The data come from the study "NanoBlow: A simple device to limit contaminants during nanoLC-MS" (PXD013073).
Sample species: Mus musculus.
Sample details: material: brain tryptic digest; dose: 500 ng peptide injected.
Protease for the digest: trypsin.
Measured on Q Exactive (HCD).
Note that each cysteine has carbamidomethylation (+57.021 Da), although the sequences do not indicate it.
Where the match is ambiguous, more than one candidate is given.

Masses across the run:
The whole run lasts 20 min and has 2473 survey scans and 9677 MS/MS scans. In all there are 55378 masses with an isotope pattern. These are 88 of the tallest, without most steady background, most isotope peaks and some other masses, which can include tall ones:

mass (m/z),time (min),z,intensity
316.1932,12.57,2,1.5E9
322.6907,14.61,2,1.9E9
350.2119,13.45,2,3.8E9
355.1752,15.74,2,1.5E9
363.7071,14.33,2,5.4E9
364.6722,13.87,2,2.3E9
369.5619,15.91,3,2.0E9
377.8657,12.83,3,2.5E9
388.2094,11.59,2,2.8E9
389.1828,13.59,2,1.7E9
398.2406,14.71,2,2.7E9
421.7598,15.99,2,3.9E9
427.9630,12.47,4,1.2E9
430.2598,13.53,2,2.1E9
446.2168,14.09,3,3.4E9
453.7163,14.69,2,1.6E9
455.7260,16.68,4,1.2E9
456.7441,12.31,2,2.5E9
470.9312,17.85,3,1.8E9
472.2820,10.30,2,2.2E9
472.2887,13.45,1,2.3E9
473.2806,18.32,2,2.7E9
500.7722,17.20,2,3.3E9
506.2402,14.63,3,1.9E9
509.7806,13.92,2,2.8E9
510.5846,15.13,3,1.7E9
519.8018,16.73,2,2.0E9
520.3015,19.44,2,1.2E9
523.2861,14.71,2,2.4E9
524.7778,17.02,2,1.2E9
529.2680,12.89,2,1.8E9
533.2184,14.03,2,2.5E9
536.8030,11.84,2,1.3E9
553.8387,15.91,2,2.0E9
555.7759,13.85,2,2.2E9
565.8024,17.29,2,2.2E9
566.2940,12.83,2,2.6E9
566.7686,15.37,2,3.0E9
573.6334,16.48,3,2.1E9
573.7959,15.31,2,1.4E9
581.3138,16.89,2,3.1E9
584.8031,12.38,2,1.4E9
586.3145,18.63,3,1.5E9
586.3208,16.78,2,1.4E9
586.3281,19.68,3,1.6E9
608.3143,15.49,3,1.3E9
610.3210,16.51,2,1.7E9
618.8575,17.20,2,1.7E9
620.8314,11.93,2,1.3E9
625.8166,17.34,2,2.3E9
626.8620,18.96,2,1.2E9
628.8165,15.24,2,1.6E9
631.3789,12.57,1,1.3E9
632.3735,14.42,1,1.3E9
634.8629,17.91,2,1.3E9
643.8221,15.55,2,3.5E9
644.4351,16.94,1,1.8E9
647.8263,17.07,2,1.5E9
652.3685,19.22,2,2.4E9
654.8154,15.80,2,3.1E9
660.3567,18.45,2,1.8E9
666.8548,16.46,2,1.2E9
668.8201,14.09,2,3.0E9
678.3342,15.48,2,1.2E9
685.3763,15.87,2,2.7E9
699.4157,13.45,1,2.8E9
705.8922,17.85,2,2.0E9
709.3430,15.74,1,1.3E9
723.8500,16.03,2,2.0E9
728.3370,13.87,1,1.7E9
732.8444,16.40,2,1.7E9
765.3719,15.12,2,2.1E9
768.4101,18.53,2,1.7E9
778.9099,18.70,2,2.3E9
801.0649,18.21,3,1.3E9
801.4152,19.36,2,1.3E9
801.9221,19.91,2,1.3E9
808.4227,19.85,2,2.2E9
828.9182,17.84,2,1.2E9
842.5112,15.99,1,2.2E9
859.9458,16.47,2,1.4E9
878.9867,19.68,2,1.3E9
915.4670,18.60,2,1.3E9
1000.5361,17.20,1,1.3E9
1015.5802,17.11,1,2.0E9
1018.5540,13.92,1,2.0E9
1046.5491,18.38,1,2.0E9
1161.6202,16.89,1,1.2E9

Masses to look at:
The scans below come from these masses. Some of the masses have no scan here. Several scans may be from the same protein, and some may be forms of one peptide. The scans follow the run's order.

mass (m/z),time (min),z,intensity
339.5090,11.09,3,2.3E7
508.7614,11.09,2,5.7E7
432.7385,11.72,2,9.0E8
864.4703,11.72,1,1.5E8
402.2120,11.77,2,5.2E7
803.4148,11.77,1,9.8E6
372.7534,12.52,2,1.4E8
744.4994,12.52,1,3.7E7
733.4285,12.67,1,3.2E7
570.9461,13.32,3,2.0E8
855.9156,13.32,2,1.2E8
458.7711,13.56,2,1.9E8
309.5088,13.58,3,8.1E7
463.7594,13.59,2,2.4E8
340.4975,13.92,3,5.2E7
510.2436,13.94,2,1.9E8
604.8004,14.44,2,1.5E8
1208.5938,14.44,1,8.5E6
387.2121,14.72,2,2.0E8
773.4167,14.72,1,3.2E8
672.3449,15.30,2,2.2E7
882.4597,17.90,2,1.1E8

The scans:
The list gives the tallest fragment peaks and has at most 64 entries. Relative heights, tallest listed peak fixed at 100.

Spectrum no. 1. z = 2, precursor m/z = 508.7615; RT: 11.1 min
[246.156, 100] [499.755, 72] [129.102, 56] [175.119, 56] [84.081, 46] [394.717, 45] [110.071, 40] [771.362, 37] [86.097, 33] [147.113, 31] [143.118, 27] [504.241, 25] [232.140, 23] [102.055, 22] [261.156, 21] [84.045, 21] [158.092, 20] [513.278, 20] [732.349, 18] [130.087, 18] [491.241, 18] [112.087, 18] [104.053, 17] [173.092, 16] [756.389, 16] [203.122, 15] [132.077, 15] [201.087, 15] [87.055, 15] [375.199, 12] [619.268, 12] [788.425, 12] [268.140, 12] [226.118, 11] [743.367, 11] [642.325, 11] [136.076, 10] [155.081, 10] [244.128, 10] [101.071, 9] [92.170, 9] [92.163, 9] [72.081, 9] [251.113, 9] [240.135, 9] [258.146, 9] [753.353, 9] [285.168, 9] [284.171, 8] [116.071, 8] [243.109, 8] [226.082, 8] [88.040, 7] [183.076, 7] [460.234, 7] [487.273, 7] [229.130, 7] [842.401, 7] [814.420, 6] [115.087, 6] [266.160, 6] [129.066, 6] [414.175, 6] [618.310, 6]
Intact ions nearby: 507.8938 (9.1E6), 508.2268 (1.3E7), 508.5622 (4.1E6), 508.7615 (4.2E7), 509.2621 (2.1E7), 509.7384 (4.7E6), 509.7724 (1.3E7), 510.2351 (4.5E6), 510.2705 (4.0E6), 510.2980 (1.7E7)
Peak assignments:
ion	m/z
y1 +R	175.12
y2 +A	246.16
y3 +E	375.20
y4 +E	504.24
y5 +D	619.27
y6 +L	732.35
b2 +QR	285.17
b4 +LD	513.28
b5 +E	642.33
b6 +E	771.36
b7 +A	842.40
y1-NH3	158.09
y2-NH3	229.13
b2-NH3	268.14
b6-H2O	753.35
a1	101.07
a6	743.37
p-H2O++	499.76
immonium E-H2O	84.05
immonium L/I	86.10
immonium D	88.04
immonium E	102.06
immonium R-NH3	112.09
Peptide matches:
1. QRLDEEAR (high, 99%)
From: Neurofilament heavy polypeptide (Nefh, P19246)

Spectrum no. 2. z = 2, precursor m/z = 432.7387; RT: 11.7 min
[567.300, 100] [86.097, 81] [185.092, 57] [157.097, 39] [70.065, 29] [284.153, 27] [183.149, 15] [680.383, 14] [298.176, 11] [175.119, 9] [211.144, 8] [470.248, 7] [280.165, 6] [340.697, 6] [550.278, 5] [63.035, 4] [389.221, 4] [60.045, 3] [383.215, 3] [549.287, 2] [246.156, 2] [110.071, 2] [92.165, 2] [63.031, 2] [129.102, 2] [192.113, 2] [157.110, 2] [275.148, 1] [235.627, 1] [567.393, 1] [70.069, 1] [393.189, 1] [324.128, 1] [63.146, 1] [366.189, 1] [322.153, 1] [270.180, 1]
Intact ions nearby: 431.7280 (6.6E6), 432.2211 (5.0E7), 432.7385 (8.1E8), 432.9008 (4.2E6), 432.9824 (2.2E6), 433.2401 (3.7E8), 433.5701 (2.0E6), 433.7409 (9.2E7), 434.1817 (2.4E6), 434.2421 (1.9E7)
Peak assignments:
ion	m/z
y1 +R	175.12
y2 +A	246.16
y3 +H	383.22
y4 +S	470.25
y4++	235.63
y5 +P	567.30
y5++	284.15
y6 +L	680.38
y6++	340.70
y7++ +P	389.22
b2 +SP	185.09
b3 +L	298.18
y1-H2O	157.11
y3-NH3	366.19
y5-H2O	549.29
y5-NH3	550.28
y5-H2O++	275.15
b3-H2O	280.17
a1	60.05
a2	157.10
a3	270.18
internal PL-CO	183.15
internal PL	211.14
internal PSH	322.15
internal PSHA	393.19
immonium P	70.07
immonium L/I	86.10
immonium H	110.07
Peptide matches:
1. SPLPSHAR (high, 99%)
From: Isoform 4 of Myelin basic protein (Mbp, P04370-4)

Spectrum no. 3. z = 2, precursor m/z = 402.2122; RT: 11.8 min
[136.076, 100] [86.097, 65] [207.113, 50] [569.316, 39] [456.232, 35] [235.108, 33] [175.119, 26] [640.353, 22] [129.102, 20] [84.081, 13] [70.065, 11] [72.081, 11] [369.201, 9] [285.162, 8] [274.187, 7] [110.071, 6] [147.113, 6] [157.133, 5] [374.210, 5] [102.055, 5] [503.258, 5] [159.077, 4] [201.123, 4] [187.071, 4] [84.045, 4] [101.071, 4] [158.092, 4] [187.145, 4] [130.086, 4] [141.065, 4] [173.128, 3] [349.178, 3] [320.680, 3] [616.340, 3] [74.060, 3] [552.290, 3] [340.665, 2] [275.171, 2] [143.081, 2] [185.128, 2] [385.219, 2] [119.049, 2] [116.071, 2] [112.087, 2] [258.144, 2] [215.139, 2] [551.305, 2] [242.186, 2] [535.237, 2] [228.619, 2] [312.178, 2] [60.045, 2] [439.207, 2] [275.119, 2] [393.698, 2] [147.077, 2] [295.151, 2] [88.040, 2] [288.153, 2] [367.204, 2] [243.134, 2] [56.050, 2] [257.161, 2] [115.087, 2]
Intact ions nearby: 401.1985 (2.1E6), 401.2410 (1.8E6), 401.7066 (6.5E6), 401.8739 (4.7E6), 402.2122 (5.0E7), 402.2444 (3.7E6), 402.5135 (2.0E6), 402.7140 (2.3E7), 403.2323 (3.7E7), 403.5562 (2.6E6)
Peak assignments:
ion	m/z
y1 +R	175.12
y2 +H	312.18
y3 +G	369.20
y4 +S	456.23
y4++	228.62
y5 +L	569.32
y5++	285.16
y6 +A	640.35
y6++	320.68
b2 +YA	235.11
y1-NH3	158.09
y2-NH3	295.15
y4-NH3	439.21
y5-H2O	551.31
y5-NH3	552.29
a2	207.11
p-NH3++	393.70
internal AL-CO	157.13
internal LS-CO	173.13
internal AL	185.13
internal LS	201.12
internal LSG	258.14
immonium S	60.05
immonium L/I	86.10
immonium H	110.07
immonium R-NH3	112.09
immonium Y	136.08
Peptide matches:
1. YALSGHR (high, 99%)
From: Platelet-activating factor acetylhydrolase IB subunit beta (Pafah1b1, P63005)

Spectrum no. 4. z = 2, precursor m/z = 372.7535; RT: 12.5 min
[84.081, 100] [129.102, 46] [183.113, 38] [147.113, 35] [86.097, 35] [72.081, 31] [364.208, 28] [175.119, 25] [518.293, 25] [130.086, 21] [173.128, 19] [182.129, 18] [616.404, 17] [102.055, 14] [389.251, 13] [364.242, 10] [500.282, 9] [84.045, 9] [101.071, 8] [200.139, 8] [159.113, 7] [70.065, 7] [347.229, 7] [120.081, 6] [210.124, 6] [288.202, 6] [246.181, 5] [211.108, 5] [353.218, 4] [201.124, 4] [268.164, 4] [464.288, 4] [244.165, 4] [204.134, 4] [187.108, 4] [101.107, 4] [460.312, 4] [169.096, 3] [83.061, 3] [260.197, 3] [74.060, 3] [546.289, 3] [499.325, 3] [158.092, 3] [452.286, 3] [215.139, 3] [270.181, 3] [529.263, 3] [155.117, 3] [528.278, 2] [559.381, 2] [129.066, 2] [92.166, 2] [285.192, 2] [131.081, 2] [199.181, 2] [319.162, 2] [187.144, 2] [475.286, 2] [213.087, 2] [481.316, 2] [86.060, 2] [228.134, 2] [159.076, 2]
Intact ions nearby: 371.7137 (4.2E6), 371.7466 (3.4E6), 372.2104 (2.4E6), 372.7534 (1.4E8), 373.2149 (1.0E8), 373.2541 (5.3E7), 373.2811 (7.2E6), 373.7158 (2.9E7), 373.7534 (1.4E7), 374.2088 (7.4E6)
Peak assignments:
ion	m/z
y1 +K	147.11
y2 +V	246.18
y3 +T	347.23
y4 +I	460.31
y5 +V	559.38
y6 +G	616.40
b3 +KGV	285.19
b5 +IT	499.33
y1-H2O	129.10
y1-NH3	130.09
b2-NH3	169.10
b3-NH3	268.16
b5-H2O	481.32
a1	101.11
p-NH3++	364.24
internal GVI	270.18
immonium V	72.08
immonium T	74.06
immonium K-NH3	84.08
immonium L/I	86.10
Peptide matches:
1. KGVITVK (high, 99%)
From: 60 kDa heat shock protein, mitochondrial (Hspd1, P63038)

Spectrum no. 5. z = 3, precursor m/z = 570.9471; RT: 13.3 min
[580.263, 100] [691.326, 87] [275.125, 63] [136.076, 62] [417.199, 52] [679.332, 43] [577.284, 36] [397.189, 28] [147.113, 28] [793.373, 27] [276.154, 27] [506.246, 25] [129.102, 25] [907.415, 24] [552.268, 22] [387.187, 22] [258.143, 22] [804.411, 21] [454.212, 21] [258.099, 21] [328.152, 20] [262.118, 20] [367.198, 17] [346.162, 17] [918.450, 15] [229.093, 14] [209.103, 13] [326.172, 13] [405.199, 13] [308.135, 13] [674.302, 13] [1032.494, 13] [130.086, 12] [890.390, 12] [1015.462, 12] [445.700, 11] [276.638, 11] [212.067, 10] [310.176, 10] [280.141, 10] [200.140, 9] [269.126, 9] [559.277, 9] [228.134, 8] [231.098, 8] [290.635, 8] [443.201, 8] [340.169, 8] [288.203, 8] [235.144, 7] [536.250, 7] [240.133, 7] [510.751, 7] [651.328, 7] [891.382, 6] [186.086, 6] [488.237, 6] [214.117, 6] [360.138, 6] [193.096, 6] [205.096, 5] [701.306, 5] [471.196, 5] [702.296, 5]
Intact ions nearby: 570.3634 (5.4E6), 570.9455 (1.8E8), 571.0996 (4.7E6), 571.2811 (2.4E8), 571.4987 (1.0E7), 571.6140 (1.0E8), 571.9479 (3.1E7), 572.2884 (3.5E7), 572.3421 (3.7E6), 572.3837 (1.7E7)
Peak assignments:
ion	m/z
y1 +K	147.11
y2 +E	276.15
y3 +E	405.20
y4 +T	506.25
y5 +A	577.28
y6 +N	691.33
y7 +L	804.41
y8 +N	918.45
y9 +N	1032.49
b2 +HH	275.13
b3 +A	346.16
b4 +A	417.20
b4++	209.10
b5 +Y	580.26
b5++	290.64
b6 +V	679.33
b6++	340.17
b7 +N	793.37
b7++	397.19
b8 +N	907.42
b8++	454.21
b9++ +L	510.75
y1-H2O	129.10
y1-NH3	130.09
y2-H2O	258.14
y3-H2O	387.19
y4-H2O	488.24
y5-H2O	559.28
y5-H2O++	280.14
y6-NH3	674.30
y9-NH3	1015.46
b3-H2O	328.15
b8-NH3	890.39
b8-NH3++	445.70
a5	552.27
internal NA	186.09
internal NL-CO	200.14
internal VN	214.12
internal NL	228.13
internal NN	229.09
internal TE	231.10
internal TEE	360.14
internal HAAY	443.20
immonium Y	136.08
Peptide matches:
1. HHAAYVNNLNATEEK (high, 99%)
From: Superoxide dismutase [Mn], mitochondrial (Sod2, P09671)

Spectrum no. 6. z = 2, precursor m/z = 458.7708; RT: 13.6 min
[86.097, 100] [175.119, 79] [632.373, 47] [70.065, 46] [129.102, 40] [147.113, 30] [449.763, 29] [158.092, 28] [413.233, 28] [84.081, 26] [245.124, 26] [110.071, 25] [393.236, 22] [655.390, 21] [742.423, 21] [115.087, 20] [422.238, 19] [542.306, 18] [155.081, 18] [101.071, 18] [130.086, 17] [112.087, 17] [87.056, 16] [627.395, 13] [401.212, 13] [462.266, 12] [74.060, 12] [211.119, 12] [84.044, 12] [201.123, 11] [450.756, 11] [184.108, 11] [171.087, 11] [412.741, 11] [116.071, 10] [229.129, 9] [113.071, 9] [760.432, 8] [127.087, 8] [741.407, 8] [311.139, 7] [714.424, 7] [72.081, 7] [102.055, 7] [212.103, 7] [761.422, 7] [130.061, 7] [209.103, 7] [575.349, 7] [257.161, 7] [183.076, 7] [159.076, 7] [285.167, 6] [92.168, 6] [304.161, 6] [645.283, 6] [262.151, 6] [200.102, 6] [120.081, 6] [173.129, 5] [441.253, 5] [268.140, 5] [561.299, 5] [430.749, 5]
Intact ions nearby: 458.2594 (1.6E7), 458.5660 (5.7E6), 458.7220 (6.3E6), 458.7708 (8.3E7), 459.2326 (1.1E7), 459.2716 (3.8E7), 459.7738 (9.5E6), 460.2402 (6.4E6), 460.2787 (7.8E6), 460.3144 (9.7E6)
Peak assignments:
ion	m/z
y1 +R	175.12
y2 +S	262.15
b4	441.25
b5 +T	542.31
b6 +L	655.39
b7 +S	742.42
y1-NH3	158.09
y2-NH3	245.12
a3	257.16
a6	627.40
a7	714.42
p-H2O++	449.76
immonium T	74.06
immonium L/I	86.10
immonium N	87.06
immonium R-NH3	112.09
Peptide matches:
1. LGNRTLSR (medium, 80%)
From: Solute carrier family 12 member 5 (Slc12a5, Q91V14) (or a close relative), if the peptide is right

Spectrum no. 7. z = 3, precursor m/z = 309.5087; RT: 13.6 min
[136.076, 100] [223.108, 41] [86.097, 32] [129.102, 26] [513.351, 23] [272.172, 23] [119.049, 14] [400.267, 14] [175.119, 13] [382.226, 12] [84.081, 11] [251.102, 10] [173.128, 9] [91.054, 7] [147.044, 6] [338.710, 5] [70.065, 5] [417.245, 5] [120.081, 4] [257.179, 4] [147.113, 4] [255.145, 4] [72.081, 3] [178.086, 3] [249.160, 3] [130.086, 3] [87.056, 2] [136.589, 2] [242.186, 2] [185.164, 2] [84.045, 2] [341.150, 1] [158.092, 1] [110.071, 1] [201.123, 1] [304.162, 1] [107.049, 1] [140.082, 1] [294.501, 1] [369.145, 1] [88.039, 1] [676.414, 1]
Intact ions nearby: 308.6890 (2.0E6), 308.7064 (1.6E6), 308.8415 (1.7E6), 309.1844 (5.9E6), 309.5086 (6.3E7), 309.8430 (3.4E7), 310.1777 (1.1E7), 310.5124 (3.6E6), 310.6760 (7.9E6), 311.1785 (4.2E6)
Peak assignments:
ion	m/z
y1 +R	175.12
y2 +P	272.17
y2++	136.59
y3 +K	400.27
y4 +L	513.35
y4++	257.18
y5 +Y	676.41
y5++	338.71
y6++ +S	382.23
b2 +YS	251.10
y1-NH3	158.09
y2-NH3	255.15
a2	223.11
internal LK	242.19
immonium P	70.07
immonium K-NH3	84.08
immonium L/I	86.10
immonium Y	136.08
Peptide matches:
1. YSYLKPR (high, 99%)
From: ATP synthase F(0) complex subunit e, mitochondrial (Atp5me, Q06185)

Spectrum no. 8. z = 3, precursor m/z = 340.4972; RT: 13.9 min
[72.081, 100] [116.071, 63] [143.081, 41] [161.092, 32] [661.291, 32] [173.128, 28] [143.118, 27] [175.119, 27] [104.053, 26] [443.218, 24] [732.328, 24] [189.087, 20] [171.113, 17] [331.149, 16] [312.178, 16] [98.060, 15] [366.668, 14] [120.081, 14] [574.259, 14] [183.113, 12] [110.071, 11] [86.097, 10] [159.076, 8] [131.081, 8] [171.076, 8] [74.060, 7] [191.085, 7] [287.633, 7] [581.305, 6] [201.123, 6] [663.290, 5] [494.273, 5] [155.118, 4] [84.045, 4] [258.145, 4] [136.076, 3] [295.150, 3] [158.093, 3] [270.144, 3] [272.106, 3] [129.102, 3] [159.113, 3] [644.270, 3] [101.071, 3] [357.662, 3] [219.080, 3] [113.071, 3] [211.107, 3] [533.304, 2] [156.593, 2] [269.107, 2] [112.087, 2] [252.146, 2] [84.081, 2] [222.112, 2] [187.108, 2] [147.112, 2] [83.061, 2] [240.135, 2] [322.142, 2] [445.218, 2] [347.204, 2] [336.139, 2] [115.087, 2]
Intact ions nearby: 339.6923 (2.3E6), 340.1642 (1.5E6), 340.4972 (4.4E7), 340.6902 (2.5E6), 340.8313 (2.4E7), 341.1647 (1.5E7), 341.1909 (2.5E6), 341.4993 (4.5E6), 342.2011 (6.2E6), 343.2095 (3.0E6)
Peak assignments:
ion	m/z
y1 +R	175.12
y2 +H	312.18
y2++	156.59
y3 +M	443.22
y3++	222.11
y4 +M	574.26
y4++	287.63
y5 +S	661.29
y5++	331.15
y6 +A	732.33
y6++	366.67
b2 +ST	189.09
y1-NH3	158.09
y2-NH3	295.15
y5-NH3	644.27
y5-H2O++	322.14
y6-H2O++	357.66
b2-H2O	171.08
b3-H2O	270.14
a2	161.09
internal AS-CO	131.08
internal VA-CO	143.12
internal AS	159.08
internal VA	171.11
internal TV-CO	173.13
internal TV-H2O	183.11
internal SM-CO	191.09
internal TV	201.12
internal SM	219.08
internal VAS-H2O	240.14
internal VAS	258.15
internal MH	269.11
immonium V	72.08
immonium T	74.06
immonium M	104.05
immonium H	110.07
immonium R-NH3	112.09
Peptide matches:
1. STVASMMHR (high, 99%)
From: Calcium/calmodulin-dependent protein kinase type II subunit beta (Camk2b, P28652) (or a close relative)

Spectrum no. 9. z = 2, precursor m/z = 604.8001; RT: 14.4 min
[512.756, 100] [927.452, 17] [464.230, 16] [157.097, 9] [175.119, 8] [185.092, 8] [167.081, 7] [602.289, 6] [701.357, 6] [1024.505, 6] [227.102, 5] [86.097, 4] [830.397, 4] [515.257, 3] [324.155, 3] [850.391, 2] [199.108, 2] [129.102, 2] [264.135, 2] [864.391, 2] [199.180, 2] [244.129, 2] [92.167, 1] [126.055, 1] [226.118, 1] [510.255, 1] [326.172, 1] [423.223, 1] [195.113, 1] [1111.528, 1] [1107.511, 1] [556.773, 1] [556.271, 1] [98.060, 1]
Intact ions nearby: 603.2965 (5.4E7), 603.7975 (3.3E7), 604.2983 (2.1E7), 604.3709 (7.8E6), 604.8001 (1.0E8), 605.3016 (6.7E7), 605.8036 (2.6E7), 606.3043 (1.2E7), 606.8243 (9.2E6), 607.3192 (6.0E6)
Peak assignments:
ion	m/z
y1 +R	175.12
y5	515.26
y6 +S	602.29
y7 +V	701.36
y8 +E	830.40
y9 +P	927.45
y9++	464.23
y10 +P	1024.51
y10++	512.76
y11 +S	1111.53
y11++	556.27
b2 +PS	185.09
b2-H2O	167.08
b3-H2O	264.14
a2	157.10
internal PP	195.11
internal PE-CO	199.11
internal GPA	226.12
internal PE	227.10
internal VSG	244.13
internal PPE	324.16
internal PEV	326.17
internal PPEV	423.22
internal PPEVS	510.26
y11++ iso1	556.77
Peptide matches:
1. PSPPEVSGPADR (high, 99%)
From: Tyrosine-protein phosphatase non-receptor type substrate 1 (Sirpa, P97797)

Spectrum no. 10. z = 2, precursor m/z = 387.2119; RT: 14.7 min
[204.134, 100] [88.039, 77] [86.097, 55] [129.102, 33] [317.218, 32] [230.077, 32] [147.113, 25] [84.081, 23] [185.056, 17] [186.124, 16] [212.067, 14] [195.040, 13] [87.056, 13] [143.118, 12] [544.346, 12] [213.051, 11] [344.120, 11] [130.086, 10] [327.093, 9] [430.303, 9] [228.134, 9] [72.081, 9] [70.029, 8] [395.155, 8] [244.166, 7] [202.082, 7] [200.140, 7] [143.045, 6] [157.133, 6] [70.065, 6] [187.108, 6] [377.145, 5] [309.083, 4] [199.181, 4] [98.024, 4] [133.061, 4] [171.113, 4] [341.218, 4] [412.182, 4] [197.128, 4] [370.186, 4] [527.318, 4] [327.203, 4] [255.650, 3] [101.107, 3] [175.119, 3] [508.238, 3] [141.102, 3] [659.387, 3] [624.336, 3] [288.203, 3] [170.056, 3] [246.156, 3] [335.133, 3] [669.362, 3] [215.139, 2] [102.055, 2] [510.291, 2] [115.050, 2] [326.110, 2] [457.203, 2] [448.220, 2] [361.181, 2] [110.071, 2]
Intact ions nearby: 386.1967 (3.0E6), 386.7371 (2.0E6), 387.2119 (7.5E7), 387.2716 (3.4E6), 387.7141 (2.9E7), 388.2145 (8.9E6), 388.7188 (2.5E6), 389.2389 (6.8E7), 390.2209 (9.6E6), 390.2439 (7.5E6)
Peak assignments:
ion	m/z
y1 +K	147.11
y2 +G	204.13
y3 +L	317.22
y4 +L	430.30
y5 +N	544.35
b2 +DN	230.08
b3 +N	344.12
b4 +L	457.20
y1-H2O	129.10
y1-NH3	130.09
y2-H2O	186.12
y2-NH3	187.11
y5-NH3	527.32
b2-H2O	212.07
b2-NH3	213.05
b3-H2O	326.11
b3-NH3	327.09
a1	88.04
a2	202.08
internal LG-CO	143.12
internal LG	171.11
internal NL-CO	200.14
internal NL	228.13
internal NLL	341.22
immonium K-NH3	84.08
immonium L/I	86.10
immonium N	87.06
immonium K	101.11
Peptide matches:
1. DNNLLGK (high, 99%)
From: Heat shock cognate 71 kDa protein (Hspa8, P63017) (or a close relative)

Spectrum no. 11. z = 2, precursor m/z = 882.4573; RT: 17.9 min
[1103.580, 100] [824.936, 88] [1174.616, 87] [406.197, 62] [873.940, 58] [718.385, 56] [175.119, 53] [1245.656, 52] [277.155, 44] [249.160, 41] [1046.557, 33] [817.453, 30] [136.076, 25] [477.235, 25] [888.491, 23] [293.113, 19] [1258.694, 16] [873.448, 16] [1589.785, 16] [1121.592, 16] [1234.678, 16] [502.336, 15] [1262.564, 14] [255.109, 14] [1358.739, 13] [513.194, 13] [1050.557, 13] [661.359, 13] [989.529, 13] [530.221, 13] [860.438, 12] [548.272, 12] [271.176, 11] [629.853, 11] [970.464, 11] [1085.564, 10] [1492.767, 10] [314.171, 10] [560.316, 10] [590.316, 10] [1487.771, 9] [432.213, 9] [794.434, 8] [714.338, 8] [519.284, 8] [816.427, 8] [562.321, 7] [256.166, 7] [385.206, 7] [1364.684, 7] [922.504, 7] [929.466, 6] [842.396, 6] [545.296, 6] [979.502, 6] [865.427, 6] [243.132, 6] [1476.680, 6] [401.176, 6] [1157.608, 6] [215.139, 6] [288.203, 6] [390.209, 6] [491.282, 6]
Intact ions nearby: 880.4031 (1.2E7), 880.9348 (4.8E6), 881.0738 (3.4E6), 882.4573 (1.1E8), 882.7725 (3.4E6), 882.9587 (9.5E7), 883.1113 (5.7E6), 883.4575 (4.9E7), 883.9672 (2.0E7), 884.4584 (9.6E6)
Peak assignments:
ion	m/z
y1 +R	175.12
y2 +L	288.20
y4 +TI	502.34
y6 +YE	794.43
y7 +Q	922.50
y8 +Q	1050.56
y9 +A	1121.59
y10 +L	1234.68
y12 +EE	1492.77
y13++ +R	824.94
b3 +DRE	401.18
b4 +E	530.22
b6 +LA	714.34
b7 +Q	842.40
b8 +Q	970.46
b10 +YE	1262.56
b12 +TI	1476.68
b13 +L	1589.79
y2-NH3	271.18
y9-H2O	1103.58
y13-NH3++	816.43
b2-NH3	255.11
b4-NH3	513.19
p-H2O++	873.45
p-NH3++	873.94
internal TI	215.14
internal EL	243.13
internal YE	293.11
internal ELA	314.17
immonium Y	136.08
Peptide matches:
1. DREELAQQYETILR (fairly high, 90%)
From: Synaptic vesicle glycoprotein 2A (Sv2a, Q9JIS5)

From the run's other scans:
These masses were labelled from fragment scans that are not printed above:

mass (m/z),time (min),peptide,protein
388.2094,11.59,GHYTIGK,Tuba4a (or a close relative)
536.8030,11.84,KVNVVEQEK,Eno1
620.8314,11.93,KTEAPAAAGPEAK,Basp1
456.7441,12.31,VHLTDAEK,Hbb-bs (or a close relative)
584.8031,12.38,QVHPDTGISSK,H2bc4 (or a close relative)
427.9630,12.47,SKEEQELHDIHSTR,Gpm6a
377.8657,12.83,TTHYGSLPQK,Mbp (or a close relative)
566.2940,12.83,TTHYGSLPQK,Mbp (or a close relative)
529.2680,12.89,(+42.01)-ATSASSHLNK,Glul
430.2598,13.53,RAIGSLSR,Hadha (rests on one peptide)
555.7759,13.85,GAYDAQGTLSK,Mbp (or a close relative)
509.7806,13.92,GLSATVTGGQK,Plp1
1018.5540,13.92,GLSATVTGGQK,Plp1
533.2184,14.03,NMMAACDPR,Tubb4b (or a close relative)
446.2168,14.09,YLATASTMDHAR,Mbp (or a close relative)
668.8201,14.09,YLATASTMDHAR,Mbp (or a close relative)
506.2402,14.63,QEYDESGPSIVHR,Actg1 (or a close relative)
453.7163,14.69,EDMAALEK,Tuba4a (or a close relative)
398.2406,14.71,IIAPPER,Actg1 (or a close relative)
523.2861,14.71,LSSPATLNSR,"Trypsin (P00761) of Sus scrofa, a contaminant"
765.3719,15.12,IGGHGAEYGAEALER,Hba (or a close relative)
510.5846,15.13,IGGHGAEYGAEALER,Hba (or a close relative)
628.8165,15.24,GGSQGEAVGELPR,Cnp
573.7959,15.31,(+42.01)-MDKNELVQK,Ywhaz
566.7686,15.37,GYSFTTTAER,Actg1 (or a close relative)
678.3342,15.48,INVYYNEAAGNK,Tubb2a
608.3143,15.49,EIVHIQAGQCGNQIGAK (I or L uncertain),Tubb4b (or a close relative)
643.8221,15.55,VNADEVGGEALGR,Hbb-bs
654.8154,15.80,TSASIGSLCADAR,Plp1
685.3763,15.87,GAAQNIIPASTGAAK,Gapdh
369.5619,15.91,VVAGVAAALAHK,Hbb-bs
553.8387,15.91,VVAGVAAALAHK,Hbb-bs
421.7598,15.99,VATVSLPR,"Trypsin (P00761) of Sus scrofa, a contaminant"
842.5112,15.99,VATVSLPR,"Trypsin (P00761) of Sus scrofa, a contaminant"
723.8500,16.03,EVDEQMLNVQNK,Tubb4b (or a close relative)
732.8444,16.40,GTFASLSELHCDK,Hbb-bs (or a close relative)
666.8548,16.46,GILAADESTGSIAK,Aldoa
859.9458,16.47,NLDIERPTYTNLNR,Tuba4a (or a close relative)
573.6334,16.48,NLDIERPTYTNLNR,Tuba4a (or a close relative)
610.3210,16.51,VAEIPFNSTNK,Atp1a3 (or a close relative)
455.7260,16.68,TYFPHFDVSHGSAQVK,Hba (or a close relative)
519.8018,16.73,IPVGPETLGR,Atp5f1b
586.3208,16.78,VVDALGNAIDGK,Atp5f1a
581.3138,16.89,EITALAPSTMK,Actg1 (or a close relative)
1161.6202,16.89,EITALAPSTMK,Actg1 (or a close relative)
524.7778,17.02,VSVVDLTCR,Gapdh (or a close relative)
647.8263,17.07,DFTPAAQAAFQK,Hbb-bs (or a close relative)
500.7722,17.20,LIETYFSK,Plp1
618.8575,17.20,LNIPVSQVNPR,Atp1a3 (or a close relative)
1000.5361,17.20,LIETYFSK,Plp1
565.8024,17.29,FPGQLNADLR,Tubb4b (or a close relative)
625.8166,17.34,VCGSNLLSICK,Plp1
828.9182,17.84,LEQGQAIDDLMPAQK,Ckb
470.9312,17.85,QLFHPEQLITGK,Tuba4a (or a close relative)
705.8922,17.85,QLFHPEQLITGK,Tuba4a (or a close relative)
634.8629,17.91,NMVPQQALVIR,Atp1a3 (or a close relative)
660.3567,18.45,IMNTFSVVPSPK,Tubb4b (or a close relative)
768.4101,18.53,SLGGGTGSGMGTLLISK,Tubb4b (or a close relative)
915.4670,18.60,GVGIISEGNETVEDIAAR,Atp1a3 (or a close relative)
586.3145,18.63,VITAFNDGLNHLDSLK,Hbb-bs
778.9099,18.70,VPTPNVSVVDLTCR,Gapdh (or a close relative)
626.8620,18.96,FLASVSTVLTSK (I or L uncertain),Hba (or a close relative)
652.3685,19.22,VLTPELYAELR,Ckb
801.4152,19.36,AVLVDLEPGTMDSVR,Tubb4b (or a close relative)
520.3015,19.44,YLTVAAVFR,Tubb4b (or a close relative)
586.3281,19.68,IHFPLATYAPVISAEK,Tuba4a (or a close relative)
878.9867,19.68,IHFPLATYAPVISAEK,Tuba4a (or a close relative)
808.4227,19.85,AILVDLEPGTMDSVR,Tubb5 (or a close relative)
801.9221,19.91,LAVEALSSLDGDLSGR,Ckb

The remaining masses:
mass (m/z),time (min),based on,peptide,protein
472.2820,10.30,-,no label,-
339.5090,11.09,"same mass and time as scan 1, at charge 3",QRLDEEAR,Nefh
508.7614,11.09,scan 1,QRLDEEAR,Nefh
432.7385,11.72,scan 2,SPLPSHAR,Mbp
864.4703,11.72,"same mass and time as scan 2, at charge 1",SPLPSHAR,Mbp
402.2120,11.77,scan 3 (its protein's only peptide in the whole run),YALSGHR,Pafah1b1 (rests on one peptide)
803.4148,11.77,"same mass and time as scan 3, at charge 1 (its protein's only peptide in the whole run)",YALSGHR,Pafah1b1 (rests on one peptide)
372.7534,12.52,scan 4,KGVITVK,Hspd1
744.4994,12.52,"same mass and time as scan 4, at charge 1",KGVITVK,Hspd1
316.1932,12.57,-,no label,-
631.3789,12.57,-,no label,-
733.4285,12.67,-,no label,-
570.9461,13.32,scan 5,HHAAYVNNLNATEEK,Sod2
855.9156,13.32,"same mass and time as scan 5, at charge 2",HHAAYVNNLNATEEK,Sod2
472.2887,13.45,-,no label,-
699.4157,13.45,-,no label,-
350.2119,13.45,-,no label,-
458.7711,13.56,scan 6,LGNRTLSR (uncertain),"Slc12a5 (or a close relative), if the peptide is right"
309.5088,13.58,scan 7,YSYLKPR,Atp5me
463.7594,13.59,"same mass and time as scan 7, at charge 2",YSYLKPR,Atp5me
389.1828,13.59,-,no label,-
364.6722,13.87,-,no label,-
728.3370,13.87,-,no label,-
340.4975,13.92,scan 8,STVASMMHR,Camk2b (or a close relative)
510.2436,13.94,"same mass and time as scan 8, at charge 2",STVASMMHR,Camk2b (or a close relative)
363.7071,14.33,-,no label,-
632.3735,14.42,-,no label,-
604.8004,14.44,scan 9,PSPPEVSGPADR,Sirpa
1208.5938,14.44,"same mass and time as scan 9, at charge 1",PSPPEVSGPADR,Sirpa
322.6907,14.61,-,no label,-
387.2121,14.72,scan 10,DNNLLGK,Hspa8 (or a close relative)
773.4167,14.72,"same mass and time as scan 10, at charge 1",DNNLLGK,Hspa8 (or a close relative)
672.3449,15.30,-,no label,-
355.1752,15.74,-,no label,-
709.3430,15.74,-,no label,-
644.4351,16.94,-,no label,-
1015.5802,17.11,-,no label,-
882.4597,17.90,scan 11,DREELAQQYETILR,Sv2a
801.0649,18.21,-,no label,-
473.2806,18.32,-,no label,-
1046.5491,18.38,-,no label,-